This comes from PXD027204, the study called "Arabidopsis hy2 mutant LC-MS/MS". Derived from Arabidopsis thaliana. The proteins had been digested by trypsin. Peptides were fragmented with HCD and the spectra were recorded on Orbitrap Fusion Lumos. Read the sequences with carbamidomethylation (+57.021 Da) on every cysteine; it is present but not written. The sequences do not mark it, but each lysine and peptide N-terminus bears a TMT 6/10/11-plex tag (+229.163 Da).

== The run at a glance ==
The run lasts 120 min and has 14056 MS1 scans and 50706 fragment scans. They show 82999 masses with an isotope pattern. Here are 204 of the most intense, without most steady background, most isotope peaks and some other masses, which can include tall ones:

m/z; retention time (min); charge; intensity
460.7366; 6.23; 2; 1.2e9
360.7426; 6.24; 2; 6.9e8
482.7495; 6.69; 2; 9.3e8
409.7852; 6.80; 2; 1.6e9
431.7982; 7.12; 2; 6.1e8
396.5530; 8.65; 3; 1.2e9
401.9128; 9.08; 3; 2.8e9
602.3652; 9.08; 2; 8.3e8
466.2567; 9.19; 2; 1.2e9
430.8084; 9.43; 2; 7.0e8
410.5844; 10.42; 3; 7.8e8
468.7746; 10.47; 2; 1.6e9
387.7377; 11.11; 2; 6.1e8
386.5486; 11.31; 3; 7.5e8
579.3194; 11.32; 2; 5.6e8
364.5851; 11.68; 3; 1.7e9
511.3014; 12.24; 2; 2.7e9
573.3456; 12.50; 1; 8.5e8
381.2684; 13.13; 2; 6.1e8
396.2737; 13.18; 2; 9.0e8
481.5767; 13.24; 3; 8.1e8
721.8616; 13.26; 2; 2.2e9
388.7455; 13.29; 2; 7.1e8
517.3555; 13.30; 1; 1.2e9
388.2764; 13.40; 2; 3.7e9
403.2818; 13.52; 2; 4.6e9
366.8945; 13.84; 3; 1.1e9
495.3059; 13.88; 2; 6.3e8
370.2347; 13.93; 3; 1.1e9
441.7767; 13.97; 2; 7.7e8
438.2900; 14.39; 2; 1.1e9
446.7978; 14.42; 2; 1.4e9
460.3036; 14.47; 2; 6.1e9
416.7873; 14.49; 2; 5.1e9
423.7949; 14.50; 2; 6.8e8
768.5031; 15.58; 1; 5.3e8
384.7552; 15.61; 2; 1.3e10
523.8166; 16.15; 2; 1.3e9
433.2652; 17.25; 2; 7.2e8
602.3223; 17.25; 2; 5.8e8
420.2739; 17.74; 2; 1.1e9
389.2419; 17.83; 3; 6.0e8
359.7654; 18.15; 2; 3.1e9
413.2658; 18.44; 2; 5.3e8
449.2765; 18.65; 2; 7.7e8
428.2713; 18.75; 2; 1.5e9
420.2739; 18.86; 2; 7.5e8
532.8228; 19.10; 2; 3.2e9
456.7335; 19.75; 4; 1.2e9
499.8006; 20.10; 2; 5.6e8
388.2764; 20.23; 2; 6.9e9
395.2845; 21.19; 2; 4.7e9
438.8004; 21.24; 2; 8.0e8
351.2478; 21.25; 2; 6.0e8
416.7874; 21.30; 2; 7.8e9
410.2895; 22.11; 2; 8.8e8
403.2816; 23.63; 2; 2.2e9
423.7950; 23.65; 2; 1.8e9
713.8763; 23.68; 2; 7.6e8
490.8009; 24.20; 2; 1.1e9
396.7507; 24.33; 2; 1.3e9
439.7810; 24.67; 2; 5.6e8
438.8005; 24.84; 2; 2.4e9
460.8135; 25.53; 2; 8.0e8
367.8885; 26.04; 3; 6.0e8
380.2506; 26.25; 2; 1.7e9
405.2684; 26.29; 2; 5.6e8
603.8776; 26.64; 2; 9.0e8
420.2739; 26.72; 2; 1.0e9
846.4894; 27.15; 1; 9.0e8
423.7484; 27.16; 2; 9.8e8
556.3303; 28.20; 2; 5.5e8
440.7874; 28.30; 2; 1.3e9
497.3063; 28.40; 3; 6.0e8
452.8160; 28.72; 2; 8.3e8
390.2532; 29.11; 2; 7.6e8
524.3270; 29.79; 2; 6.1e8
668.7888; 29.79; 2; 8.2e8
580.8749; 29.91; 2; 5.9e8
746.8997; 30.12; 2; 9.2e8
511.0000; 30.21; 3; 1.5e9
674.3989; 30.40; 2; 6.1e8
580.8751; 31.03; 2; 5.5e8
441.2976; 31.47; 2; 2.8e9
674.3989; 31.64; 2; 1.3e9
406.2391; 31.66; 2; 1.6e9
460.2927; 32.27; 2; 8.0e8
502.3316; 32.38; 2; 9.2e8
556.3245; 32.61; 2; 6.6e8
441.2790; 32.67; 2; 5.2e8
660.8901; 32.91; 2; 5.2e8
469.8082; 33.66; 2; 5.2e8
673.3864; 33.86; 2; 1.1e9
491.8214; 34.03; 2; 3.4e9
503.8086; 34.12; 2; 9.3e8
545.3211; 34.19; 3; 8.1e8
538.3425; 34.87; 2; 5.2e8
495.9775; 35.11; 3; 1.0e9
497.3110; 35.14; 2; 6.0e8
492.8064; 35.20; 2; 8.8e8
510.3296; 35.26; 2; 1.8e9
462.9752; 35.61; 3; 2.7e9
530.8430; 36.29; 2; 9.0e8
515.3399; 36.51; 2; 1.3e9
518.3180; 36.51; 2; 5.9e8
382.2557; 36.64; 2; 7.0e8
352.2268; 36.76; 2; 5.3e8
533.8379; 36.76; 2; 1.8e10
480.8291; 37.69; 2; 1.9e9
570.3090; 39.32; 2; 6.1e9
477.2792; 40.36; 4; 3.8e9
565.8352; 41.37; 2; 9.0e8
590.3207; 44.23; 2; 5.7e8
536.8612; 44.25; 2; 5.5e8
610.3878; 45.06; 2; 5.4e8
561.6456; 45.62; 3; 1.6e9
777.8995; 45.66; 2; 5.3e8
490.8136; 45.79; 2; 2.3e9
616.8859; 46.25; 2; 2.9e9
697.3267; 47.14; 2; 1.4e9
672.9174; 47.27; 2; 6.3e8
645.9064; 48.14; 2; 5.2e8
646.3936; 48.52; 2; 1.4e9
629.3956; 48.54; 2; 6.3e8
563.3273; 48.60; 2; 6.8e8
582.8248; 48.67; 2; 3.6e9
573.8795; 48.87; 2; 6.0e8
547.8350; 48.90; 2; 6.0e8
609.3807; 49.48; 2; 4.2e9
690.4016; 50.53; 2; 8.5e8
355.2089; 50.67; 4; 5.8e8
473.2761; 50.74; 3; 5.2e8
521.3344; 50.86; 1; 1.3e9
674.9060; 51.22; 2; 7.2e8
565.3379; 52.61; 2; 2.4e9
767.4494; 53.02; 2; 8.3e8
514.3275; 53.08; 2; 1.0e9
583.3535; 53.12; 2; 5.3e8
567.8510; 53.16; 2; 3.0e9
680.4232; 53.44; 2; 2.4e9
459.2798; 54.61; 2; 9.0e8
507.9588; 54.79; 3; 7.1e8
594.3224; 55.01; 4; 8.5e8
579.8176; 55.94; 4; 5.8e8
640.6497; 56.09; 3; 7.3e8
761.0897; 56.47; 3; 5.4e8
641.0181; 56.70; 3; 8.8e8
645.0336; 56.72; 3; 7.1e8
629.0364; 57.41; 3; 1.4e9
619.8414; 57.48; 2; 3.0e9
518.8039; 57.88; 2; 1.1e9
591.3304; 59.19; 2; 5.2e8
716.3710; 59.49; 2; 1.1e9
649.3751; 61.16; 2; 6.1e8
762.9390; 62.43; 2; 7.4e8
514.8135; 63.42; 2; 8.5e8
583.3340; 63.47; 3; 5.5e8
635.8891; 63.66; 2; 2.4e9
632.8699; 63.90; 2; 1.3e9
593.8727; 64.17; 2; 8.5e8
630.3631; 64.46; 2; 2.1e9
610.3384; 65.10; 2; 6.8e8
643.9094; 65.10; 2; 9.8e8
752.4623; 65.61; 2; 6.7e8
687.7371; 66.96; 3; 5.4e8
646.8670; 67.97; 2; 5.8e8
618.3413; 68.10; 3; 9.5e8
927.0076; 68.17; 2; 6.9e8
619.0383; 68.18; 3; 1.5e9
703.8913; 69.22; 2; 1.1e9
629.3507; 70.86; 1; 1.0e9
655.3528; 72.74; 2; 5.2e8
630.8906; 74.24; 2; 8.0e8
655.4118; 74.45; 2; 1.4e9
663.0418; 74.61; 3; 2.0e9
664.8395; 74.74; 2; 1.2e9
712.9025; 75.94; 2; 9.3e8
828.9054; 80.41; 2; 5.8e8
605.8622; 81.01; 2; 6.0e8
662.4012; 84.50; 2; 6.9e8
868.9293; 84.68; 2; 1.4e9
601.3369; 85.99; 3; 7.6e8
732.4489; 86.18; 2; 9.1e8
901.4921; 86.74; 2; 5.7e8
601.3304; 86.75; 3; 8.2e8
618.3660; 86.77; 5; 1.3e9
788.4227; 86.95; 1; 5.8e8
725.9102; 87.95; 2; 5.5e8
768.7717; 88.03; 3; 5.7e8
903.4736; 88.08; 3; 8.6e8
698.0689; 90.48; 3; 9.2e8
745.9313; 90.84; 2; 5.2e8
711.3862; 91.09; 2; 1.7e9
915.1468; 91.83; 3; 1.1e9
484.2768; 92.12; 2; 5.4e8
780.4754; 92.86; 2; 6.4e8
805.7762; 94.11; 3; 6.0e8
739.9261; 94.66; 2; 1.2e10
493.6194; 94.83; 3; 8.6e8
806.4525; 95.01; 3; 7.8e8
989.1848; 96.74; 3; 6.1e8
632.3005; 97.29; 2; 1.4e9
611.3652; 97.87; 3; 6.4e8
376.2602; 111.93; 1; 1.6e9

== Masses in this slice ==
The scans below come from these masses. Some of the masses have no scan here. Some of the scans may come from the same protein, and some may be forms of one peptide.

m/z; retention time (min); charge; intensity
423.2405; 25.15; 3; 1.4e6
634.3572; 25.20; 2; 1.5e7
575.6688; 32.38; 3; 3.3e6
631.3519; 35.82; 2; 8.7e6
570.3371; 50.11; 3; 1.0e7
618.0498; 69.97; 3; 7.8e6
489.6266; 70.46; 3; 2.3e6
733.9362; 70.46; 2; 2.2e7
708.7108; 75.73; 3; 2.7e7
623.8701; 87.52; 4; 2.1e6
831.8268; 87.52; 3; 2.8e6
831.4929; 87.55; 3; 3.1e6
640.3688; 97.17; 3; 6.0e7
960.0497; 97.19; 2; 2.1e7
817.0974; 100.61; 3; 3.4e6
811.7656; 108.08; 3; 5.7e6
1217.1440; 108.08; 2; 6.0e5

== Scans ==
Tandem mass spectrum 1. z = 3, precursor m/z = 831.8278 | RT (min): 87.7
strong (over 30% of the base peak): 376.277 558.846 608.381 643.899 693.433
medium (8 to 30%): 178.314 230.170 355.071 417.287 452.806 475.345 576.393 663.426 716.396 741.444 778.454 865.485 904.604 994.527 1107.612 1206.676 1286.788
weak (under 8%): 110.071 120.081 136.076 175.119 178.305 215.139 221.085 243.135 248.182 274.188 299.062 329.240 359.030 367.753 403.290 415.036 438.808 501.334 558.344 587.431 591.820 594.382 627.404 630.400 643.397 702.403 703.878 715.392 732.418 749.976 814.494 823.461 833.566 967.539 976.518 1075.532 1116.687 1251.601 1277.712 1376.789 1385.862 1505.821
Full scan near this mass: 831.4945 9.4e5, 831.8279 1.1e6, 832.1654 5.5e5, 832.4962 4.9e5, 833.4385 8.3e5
Peak identities:
376.277	y1
475.345	y2
576.393	y3
663.426	y4
778.454	y5
865.485	y6
994.527	y7
1107.612	y8
1206.676	y9
1277.712	y10
1376.789	y11
587.431	b1
367.753	b2^2+
833.566	b3
417.287	b3^2+
904.604	b4
452.806	b4^2+
501.334	b5^2+
1116.687	b6
558.846	b6^2+
608.381	b7^2+
1286.788	b8
643.899	b8^2+
1385.862	b9
693.433	b9^2+
749.976	b10^2+
814.494	b11^2+
976.518	y7-18
215.139	internal-LE-28
243.135	internal-LE
120.081	F immonium
230.170	whole tag
Peptide call: KFVAPDVAVLESDSTVK at M+1
P(correct): 99%
Other contenders: nothing close

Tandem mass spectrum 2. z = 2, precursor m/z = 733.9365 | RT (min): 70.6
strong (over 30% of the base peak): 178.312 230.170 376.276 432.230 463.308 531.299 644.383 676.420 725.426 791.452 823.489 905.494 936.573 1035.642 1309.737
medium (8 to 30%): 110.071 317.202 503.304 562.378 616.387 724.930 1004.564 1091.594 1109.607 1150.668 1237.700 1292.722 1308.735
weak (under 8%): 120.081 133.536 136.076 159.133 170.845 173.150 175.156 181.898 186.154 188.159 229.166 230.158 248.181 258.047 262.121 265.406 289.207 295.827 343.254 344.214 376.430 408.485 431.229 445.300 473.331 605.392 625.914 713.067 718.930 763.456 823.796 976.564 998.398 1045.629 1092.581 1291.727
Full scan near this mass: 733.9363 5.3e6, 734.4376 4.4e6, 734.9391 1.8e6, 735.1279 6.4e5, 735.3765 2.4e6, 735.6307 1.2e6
Peak identities:
376.276	y1
463.308	y2
562.378	y3
676.420	y4
823.489	y5
936.573	y6
1035.642	y7
1150.668	y8
317.202	b1
432.230	b2
531.299	b3
644.383	b4
791.452	b5
905.494	b6
1004.564	b7
1091.594	b8
445.300	y2-18
289.207	a1
503.304	a3
616.387	a4
763.456	a5
976.564	a7
724.930	precursor-18^2+
725.426	precursor-17^2+
262.121	internal-FN
120.081	F immonium
230.170	whole tag
Peptide call: SDVIFNVSK
P(correct): 99%
Other contenders: nothing close

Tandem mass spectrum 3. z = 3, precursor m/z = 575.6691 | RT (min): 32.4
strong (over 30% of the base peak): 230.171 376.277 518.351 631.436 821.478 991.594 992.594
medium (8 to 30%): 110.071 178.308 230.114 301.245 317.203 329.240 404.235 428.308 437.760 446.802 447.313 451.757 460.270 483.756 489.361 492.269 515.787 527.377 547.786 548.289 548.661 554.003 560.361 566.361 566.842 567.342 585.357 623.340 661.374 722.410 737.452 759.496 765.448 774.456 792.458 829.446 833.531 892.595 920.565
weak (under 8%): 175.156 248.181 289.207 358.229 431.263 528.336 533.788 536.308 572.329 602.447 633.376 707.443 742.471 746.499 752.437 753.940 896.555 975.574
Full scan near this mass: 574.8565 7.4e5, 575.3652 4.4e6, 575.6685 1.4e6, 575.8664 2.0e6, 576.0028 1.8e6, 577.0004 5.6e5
Peak identities:
376.277	y1
447.313	y2
518.351	y3
631.436	y4
759.496	y5
896.555	y6
358.229	b1
528.336	b3
585.357	b4
829.446	b6
483.756	b7^2+
547.786	b8^2+
742.471	y5-17
567.342	b4-18
765.448	b6-64
110.071	H immonium
230.171	whole tag
Peptide call: QIGGPM[+15.9949]HQLAAK
P(correct): 99%
Other contenders: nothing close
Probable co-eluting peptide: SSGSIIK, charge 2, m/z 575.37; its peaks: b2 404.235, y2 489.361, b4 548.289, y3 602.447, b5 661.374, y5 746.499, b6 774.456, y6 833.531

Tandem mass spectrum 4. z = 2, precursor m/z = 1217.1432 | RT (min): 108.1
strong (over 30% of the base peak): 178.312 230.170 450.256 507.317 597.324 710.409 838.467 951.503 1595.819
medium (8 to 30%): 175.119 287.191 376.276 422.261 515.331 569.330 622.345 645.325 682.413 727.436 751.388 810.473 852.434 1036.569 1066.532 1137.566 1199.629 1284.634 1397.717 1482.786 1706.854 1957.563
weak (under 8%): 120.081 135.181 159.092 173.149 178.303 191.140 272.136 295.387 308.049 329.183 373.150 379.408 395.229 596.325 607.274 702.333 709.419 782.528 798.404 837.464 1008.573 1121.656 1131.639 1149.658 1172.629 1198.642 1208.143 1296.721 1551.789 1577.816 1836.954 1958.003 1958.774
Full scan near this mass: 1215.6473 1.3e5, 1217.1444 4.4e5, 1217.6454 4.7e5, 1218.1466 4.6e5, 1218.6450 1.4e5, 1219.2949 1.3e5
Peak identities:
376.276	y1
507.317	y2
622.345	y3
751.388	y4
852.434	y5
951.503	y6
1066.532	y7
1137.566	y8
1284.634	y9
1397.717	y10
1595.819	y12
1836.954	y14
287.191	b1
450.256	b2
597.324	b3
710.409	b4
838.467	b5
1036.569	b7
1149.658	b8
1296.721	b9
1482.786	b11
1577.816	y12-18
1706.854	y13-17
1131.639	b8-18
422.261	a2
569.330	a3
682.413	a4
810.473	a5
1008.573	a7
1121.656	a8
1208.143	precursor-18^2+
645.325	internal-PTIFAD
120.081	F immonium
230.170	whole tag
Peptide call: GYFIQPTIFADVTEDMK
P(correct): 99%
Other contenders: nothing close

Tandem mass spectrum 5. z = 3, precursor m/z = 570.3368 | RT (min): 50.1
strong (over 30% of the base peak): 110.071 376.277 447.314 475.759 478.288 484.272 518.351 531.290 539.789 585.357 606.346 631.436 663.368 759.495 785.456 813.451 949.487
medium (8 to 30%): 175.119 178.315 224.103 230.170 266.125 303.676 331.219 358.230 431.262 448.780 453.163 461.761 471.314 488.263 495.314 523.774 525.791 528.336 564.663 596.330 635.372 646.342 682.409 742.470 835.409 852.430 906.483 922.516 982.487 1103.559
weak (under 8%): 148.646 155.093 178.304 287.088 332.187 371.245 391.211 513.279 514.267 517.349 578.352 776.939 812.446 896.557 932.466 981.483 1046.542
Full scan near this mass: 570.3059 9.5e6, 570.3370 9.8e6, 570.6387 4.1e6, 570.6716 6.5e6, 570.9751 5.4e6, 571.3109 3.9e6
Compared with scan 3, this peptide measures about 16.00 Da lighter. Recurring here: that scan's b3, b4, y1, y2, y3, y4, y5 and y6. Moved by the same mass, divided by the ion's charge: that scan's b6 to 813.451, b7^2+ to 475.759, b8^2+ to 539.789.
Peak identities:
376.277	y1
447.314	y2
518.351	y3
631.436	y4
759.495	y5
896.557	y6
448.780	y6^2+
358.230	b1
471.314	b2
528.336	b3
585.357	b4
682.409	b5
813.451	b6
475.759	b7^2+
539.789	b8^2+
596.330	b9^2+
742.470	y5-17
785.456	a6
564.663	precursor-17^3+
266.125	internal-HQ
110.071	H immonium
230.170	whole tag
Peptide call: QIGGPMHQLAAK
P(correct): 99%
Other contenders: nothing close

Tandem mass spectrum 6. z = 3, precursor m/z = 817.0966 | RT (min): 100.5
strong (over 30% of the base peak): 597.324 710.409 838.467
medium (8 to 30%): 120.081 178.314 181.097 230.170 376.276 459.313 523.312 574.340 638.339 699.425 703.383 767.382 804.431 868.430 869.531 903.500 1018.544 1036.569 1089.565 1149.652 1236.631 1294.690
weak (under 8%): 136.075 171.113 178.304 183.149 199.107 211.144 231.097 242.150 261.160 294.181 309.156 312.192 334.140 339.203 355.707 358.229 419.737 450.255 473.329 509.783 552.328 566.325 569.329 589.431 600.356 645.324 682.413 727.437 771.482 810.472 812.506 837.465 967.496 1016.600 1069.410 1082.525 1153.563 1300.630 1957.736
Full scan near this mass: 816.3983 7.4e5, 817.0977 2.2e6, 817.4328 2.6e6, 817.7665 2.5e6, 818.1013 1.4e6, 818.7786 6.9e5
Relative to scan 4, this peptide measures about 16.00 Da heavier. Shared peaks include that scan's b2, b3, b4, b5, b7, b8 and y1. Moved by the same mass: scan 4's y2 to 523.312, y3 to 638.339, y4 to 767.382, y5 to 868.430, y6 to 967.496.
Peak identities:
376.276	y1
523.312	y2
638.339	y3
767.382	y4
868.430	y5
967.496	y6
1082.525	y7
1153.563	y8
1300.630	y9
450.255	b2
597.324	b3
710.409	b4
838.467	b5
1036.569	b7
1149.652	b8
459.313	y2-64
574.340	y3-64
703.383	y4-64
804.431	y5-64
903.500	y6-64
1089.565	y8-64
1236.631	y9-64
569.329	a3
682.413	a4
810.472	a5
171.113	internal-PT-28
181.097	internal-PT-18
199.107	internal-PT
231.097	internal-TE
242.150	internal-IQ
261.160	internal-FI
294.181	internal-PTI-18
312.192	internal-PTI
334.140	internal-FAD
339.203	internal-IQP
645.324	internal-PTIFAD
120.081	F immonium
136.075	Y immonium
230.170	whole tag
Peptide call: GYFIQPTIFADVTEDM[+15.9949]K
P(correct): 99%
Other contenders: nothing close

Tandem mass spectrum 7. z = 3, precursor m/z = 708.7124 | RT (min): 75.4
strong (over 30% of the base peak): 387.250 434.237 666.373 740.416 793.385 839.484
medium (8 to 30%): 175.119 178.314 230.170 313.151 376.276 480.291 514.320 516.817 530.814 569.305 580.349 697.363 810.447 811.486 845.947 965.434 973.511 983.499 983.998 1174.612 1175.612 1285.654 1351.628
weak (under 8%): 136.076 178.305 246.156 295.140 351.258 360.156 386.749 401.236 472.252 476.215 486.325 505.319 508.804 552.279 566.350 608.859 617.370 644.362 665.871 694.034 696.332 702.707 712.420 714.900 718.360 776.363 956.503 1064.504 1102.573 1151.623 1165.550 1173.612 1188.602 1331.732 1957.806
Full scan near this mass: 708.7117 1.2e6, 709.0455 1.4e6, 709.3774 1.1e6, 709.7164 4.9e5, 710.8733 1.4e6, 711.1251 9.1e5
Peak identities:
175.119	y1
246.156	y2
434.237	y4
696.332	y6
793.385	y7
965.434	y9
1064.504	y10
1165.550	y11
1351.628	y12
387.250	b3^2+
480.291	b4^2+
530.814	b5^2+
580.349	b6^2+
608.859	b7^2+
1331.732	b8
666.373	b8^2+
714.900	b9^2+
845.947	b11^2+
776.363	y7-17
702.707	precursor-18^3+
360.156	internal-DPF
230.170	whole tag
Peptide call: AKDWTVGDPFDSTAR
P(correct): 99%
Other contenders: nothing close

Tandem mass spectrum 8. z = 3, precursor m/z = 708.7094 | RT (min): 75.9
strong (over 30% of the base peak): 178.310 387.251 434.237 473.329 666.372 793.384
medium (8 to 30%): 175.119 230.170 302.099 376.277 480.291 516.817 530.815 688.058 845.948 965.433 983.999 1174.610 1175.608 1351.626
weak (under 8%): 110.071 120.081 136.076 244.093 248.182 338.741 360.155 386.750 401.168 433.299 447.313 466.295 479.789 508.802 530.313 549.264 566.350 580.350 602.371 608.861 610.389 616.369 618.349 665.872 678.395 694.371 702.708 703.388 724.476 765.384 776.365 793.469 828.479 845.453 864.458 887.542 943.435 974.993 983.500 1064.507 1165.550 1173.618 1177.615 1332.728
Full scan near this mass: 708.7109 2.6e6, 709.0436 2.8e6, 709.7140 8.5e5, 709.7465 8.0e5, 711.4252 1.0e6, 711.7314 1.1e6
Same precursor as scan 7. The peaks in common include scan 7's b11^2+, y1, y4, y7, y9, y10, y11 and y12.
Peak identities:
175.119	y1
434.237	y4
549.264	y5
793.384	y7
965.433	y9
1064.507	y10
1165.550	y11
1351.626	y12
387.251	b3^2+
480.291	b4^2+
530.815	b5^2+
580.350	b6^2+
608.861	b7^2+
666.372	b8^2+
845.948	b11^2+
776.365	y7-17
702.708	precursor-18^3+
360.155	internal-DPF
120.081	F immonium
230.170	whole tag
Peptide call: AKDWTVGDPFDSTAR
P(correct): 99%
Other contenders: nothing close

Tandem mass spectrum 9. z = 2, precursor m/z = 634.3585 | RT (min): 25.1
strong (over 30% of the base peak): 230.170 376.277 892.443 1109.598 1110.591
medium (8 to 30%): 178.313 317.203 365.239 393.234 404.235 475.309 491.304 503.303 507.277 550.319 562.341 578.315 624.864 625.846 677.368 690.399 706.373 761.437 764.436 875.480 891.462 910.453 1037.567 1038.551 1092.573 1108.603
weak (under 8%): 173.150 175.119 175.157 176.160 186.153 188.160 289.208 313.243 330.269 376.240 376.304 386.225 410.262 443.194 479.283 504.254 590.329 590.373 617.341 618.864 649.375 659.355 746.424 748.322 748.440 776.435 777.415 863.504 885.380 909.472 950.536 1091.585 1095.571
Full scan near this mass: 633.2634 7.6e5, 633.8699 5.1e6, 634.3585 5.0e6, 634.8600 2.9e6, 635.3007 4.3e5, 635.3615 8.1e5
Peak identities:
376.277	y1
491.304	y2
562.341	y3
690.399	y5
761.437	y6
875.480	y7
393.234	b1
507.277	b2
578.315	b3
706.373	b5
777.415	b6
892.443	b7
365.239	a1
479.283	a2
550.319	a3
625.846	precursor-17^2+
230.170	whole tag
Peptide call: YNAGAADK
P(correct): 99%
Other contenders: nothing close

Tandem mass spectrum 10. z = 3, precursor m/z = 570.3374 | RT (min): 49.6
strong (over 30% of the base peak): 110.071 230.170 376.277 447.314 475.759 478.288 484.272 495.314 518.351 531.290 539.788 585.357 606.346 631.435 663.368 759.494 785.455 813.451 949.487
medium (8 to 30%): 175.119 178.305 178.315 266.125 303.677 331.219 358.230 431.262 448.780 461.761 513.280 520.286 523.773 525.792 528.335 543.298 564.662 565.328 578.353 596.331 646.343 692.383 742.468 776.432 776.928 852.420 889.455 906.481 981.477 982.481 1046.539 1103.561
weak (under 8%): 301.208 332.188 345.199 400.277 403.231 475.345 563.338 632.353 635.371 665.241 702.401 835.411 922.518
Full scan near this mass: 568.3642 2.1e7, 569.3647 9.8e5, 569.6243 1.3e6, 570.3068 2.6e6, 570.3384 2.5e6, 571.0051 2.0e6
Same precursor as scan 5. Recurring here: scan 5's b8^2+, b9^2+, y1, y2, y3, y4, y5 and y6^2+.
Peak identities:
376.277	y1
447.314	y2
518.351	y3
631.435	y4
759.494	y5
448.780	y6^2+
358.230	b1
528.335	b3
585.357	b4
813.451	b6
475.759	b7^2+
539.788	b8^2+
596.331	b9^2+
742.468	y5-17
785.455	a6
564.662	precursor-17^3+
266.125	internal-HQ
110.071	H immonium
230.170	whole tag
Peptide call: QIGGPMHQLAAK
P(correct): 99%
Other contenders: nothing close

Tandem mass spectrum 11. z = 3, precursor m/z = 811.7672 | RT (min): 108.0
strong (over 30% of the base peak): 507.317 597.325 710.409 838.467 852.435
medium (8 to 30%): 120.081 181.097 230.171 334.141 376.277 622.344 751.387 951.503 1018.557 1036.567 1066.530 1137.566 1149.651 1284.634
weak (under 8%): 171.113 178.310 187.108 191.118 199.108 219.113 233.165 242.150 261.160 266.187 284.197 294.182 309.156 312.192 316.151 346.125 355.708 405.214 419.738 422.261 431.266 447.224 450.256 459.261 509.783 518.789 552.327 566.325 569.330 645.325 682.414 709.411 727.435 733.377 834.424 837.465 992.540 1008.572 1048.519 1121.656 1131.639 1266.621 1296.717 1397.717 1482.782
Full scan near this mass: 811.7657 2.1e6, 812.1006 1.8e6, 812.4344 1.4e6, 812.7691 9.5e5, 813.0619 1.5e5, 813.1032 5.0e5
Same neutral mass as scan 4, in a different charge state and at about the same time. Shared peaks include that scan's y3, y4, y5, y6, y7, y8, y9 and y10.
Peak identities:
376.277	y1
507.317	y2
622.344	y3
751.387	y4
852.435	y5
951.503	y6
1066.530	y7
1137.566	y8
1284.634	y9
1397.717	y10
450.256	b2
597.325	b3
710.409	b4
838.467	b5
1036.567	b7
1149.651	b8
1296.717	b9
1482.782	b11
733.377	y4-18
834.424	y5-18
1048.519	y7-18
1266.621	y9-18
1018.557	b7-18
1131.639	b8-18
422.261	a2
569.330	a3
682.414	a4
1008.572	a7
1121.656	a8
171.113	internal-PT-28
181.097	internal-PT-18
191.118	internal-FA-28
199.108	internal-PT
219.113	internal-FA
233.165	internal-FI-28
242.150	internal-IQ
261.160	internal-FI
294.182	internal-PTI-18
312.192	internal-PTI
316.151	internal-DVT
334.141	internal-FAD
346.125	internal-TED
447.224	internal-IFAD
459.261	internal-PTIF
645.325	internal-PTIFAD
120.081	F immonium
230.171	whole tag
Peptide call: GYFIQPTIFADVTEDMK
P(correct): 99%
Other contenders: nothing close

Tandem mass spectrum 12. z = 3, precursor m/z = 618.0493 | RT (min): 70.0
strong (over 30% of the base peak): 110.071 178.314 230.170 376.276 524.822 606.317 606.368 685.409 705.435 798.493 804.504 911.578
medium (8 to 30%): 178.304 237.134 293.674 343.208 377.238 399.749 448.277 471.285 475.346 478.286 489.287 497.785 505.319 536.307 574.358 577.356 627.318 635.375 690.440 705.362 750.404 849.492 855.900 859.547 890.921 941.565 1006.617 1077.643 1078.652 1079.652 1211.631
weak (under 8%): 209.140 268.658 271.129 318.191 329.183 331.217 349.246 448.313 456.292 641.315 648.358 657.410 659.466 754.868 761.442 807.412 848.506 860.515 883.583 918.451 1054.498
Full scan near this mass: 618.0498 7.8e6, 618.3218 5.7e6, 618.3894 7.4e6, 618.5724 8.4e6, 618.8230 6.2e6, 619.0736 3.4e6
Peak identities:
376.276	y1
505.319	y2
606.368	y3
705.435	y4
804.504	y5
941.565	y6
471.285	y6^2+
331.217	b1
489.287	b3
685.409	b5
798.493	b6
911.578	b7
524.822	b8^2+
574.358	b9^2+
657.410	a5
883.583	a7
209.140	internal-HV-28
237.134	internal-HV
110.071	H immonium
230.170	whole tag
Peptide call: TTGPVLIHVVTEK
P(correct): 99%
Other contenders: nothing close
Probable co-eluting peptide: FAEALVK, charge 2, m/z 618.39; its peaks: b2 448.277, y2 475.346, b4 648.358, y4 659.466, b5 761.442, y6 859.547

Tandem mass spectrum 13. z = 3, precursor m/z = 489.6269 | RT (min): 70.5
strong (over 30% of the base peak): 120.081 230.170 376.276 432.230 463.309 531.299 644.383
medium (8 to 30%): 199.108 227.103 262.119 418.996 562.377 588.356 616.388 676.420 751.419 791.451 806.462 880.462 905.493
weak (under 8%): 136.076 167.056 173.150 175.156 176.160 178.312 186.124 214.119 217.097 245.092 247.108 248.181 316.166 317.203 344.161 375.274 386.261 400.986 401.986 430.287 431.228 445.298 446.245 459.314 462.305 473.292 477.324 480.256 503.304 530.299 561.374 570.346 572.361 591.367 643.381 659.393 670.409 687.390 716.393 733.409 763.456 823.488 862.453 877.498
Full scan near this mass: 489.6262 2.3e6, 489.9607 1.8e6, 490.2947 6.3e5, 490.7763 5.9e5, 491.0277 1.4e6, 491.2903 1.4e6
Same neutral mass as scan 2, in a different charge state and at about the same time. The peaks in common include that scan's b4, b5, b6, y1, y2, y3, y4 and y5.
Peak identities:
376.276	y1
463.309	y2
562.377	y3
676.420	y4
823.488	y5
317.203	b1
432.230	b2
531.299	b3
644.383	b4
791.451	b5
905.493	b6
445.298	y2-18
659.393	y4-17
806.462	y5-17
503.304	a3
616.388	a4
763.456	a5
877.498	a6
186.124	internal-NV-28
214.119	internal-NV
262.119	internal-FN
120.081	F immonium
230.170	whole tag
Peptide call: SDVIFNVSK
P(correct): 99%
Other contenders: nothing close

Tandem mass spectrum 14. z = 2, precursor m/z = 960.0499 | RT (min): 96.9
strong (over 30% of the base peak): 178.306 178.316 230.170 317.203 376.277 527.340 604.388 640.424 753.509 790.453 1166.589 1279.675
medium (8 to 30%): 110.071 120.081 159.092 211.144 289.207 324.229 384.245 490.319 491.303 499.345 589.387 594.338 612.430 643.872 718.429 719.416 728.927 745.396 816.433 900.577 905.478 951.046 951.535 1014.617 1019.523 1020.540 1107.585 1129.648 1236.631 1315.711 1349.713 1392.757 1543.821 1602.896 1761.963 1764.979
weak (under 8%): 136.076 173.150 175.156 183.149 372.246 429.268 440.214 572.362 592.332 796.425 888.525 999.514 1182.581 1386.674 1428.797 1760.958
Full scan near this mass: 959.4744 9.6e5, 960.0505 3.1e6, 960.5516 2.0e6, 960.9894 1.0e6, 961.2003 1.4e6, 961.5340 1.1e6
Peak identities:
376.277	y1
491.303	y2
604.388	y3
719.416	y4
790.453	y5
905.478	y6
1019.523	y7
1166.589	y8
1279.675	y9
1392.757	y10
1602.896	y12
317.203	b1
527.340	b3
640.424	b4
753.509	b5
900.577	b6
1014.617	b7
1129.648	b8
1315.711	b10
1428.797	b11
1543.821	b12
289.207	a1
499.345	a3
612.430	a4
951.046	precursor-18^2+
951.535	precursor-17^2+
183.149	internal-PL-28
211.144	internal-PL
324.229	internal-PLL
120.081	F immonium
230.170	whole tag
Peptide call: SPLLIFNDADIDK
P(correct): 99%
Other contenders: nothing close

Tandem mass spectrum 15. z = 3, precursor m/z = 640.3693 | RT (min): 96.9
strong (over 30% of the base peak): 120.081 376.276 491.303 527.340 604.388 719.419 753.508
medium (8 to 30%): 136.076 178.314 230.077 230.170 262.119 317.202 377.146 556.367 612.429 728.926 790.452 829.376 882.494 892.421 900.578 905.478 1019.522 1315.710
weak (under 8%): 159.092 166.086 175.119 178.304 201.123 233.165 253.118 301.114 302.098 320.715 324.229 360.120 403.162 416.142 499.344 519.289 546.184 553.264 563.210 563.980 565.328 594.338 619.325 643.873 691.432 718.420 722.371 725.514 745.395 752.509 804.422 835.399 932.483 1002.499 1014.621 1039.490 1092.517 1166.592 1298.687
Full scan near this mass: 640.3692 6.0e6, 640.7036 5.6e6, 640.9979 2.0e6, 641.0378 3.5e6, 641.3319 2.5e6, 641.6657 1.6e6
The same neutral mass as scan 14, at another charge and at about the same time. Shared peaks include scan 14's y1, y2, y3, y4, y5, y6, y7 and y8.
Peak identities:
376.276	y1
491.303	y2
604.388	y3
719.419	y4
790.452	y5
905.478	y6
1019.522	y7
1166.592	y8
317.202	b1
527.340	b3
753.508	b5
900.578	b6
1014.621	b7
1315.710	b10
1002.499	y7-17
1298.687	b10-17
499.344	a3
725.514	a5
230.077	internal-ND
262.119	internal-FN
301.114	internal-NDA
302.098	internal-DAD
324.229	internal-PLL
377.146	internal-FND
416.142	internal-NDAD
120.081	F immonium
230.170	whole tag
Peptide call: SPLLIFNDADIDK
P(correct): 99%
Other contenders: nothing close
Probable co-eluting peptide: ALAAYYFGSEEAMIR, charge 3, m/z 641.00; its peaks: y1 175.119, b4 556.367, y5 619.325, y7 835.399, b6 882.494, y8 892.421, y9 1039.490

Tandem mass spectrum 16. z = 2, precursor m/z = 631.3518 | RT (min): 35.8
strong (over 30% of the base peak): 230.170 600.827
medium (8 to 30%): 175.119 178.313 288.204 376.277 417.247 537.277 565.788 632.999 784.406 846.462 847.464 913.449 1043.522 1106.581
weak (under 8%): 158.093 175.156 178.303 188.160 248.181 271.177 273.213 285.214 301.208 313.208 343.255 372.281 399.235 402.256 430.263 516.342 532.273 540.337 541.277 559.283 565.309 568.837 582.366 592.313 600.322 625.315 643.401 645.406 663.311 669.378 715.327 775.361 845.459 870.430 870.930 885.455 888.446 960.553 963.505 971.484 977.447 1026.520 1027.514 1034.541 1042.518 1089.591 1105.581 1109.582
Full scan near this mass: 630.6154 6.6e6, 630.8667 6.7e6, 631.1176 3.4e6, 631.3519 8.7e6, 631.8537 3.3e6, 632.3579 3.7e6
Peak identities:
175.119	y1
417.247	y3
532.273	y4
301.208	b1
402.256	b2
643.401	b4
845.459	b6
158.093	y1-17
399.235	y3-18
273.213	a1
230.170	whole tag
Peptide call: ATLQSDIER
P(correct): 80%
Other contenders: ATLQSDEIR - 10%

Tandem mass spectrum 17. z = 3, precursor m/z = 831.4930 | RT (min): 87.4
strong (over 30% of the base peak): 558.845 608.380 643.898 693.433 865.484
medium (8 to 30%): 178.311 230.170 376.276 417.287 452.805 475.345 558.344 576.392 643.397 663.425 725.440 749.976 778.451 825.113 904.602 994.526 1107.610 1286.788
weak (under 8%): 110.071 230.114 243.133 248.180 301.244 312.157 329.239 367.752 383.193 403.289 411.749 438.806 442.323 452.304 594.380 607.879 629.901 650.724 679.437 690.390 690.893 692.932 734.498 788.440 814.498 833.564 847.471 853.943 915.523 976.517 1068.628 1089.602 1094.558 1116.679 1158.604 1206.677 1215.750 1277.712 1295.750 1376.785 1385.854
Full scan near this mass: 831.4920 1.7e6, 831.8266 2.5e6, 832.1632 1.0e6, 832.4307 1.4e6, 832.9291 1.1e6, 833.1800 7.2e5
Peak identities:
376.276	y1
475.345	y2
576.392	y3
663.425	y4
778.451	y5
865.484	y6
994.526	y7
1107.610	y8
1206.677	y9
1277.712	y10
1376.785	y11
734.498	b2
367.752	b2^2+
833.564	b3
417.287	b3^2+
904.602	b4
452.805	b4^2+
1116.679	b6
558.845	b6^2+
1215.750	b7
608.380	b7^2+
1286.788	b8
643.898	b8^2+
1385.854	b9
693.433	b9^2+
749.976	b10^2+
814.498	b11^2+
915.523	b13^2+
847.471	y6-18
976.517	y7-18
1089.602	y8-18
243.133	internal-LE
312.157	internal-PDV
383.193	internal-VAPD
230.170	whole tag
Peptide call: KFVAPDVAVLESDSTVK
P(correct): 99%
Other contenders: nothing close

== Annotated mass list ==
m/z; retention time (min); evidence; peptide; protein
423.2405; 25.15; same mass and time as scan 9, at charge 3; YNAGAADK; ALDH2C4
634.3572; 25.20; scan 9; YNAGAADK; ALDH2C4
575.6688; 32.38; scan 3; QIGGPM[+15.9949]HQLAAK; DXS
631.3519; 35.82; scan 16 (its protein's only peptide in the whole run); ATLQSDIER (uncertain); Translation initiation factor eIF2B subunit delta (A0A654G655), if the peptide is right (rests on one peptide)
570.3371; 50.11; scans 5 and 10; QIGGPMHQLAAK; DXS
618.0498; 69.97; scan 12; TTGPVLIHVVTEK; DXS
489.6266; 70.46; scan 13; SDVIFNVSK; DXS
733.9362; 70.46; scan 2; SDVIFNVSK; DXS
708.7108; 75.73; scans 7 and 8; AKDWTVGDPFDSTAR; ALDH2C4
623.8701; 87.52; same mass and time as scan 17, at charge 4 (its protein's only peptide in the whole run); KFVAPDVAVLESDSTVK; PDIL5-2 (rests on one peptide)
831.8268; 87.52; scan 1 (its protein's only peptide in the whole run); KFVAPDVAVLESDSTVK at M+1; PDIL5-2 (rests on one peptide)
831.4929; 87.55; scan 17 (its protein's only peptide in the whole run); KFVAPDVAVLESDSTVK; PDIL5-2 (rests on one peptide)
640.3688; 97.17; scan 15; SPLLIFNDADIDK; ALDH2C4
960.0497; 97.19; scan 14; SPLLIFNDADIDK; ALDH2C4
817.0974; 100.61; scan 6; GYFIQPTIFADVTEDM[+15.9949]K; ALDH2C4
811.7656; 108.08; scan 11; GYFIQPTIFADVTEDMK; ALDH2C4
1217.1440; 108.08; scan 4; GYFIQPTIFADVTEDMK; ALDH2C4

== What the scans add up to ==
- Scans 2, 3, 5, 10, 12 and 13: 3 peptides of 1-deoxy-D-xylulose-5-phosphate synthase, chloroplastic (DXS, Q38854). These scans cover residues 103-111, 293-304 and 352-364 of its 717 residues.
- Scans 4, 6, 7, 8, 9, 11, 14 and 15: 4 peptides of Aldehyde dehydrogenase family 2 member C4 (ALDH2C4, Q56YU0). These scans cover residues 130-137, 273-285, 326-340 and 378-394 of its 501 residues.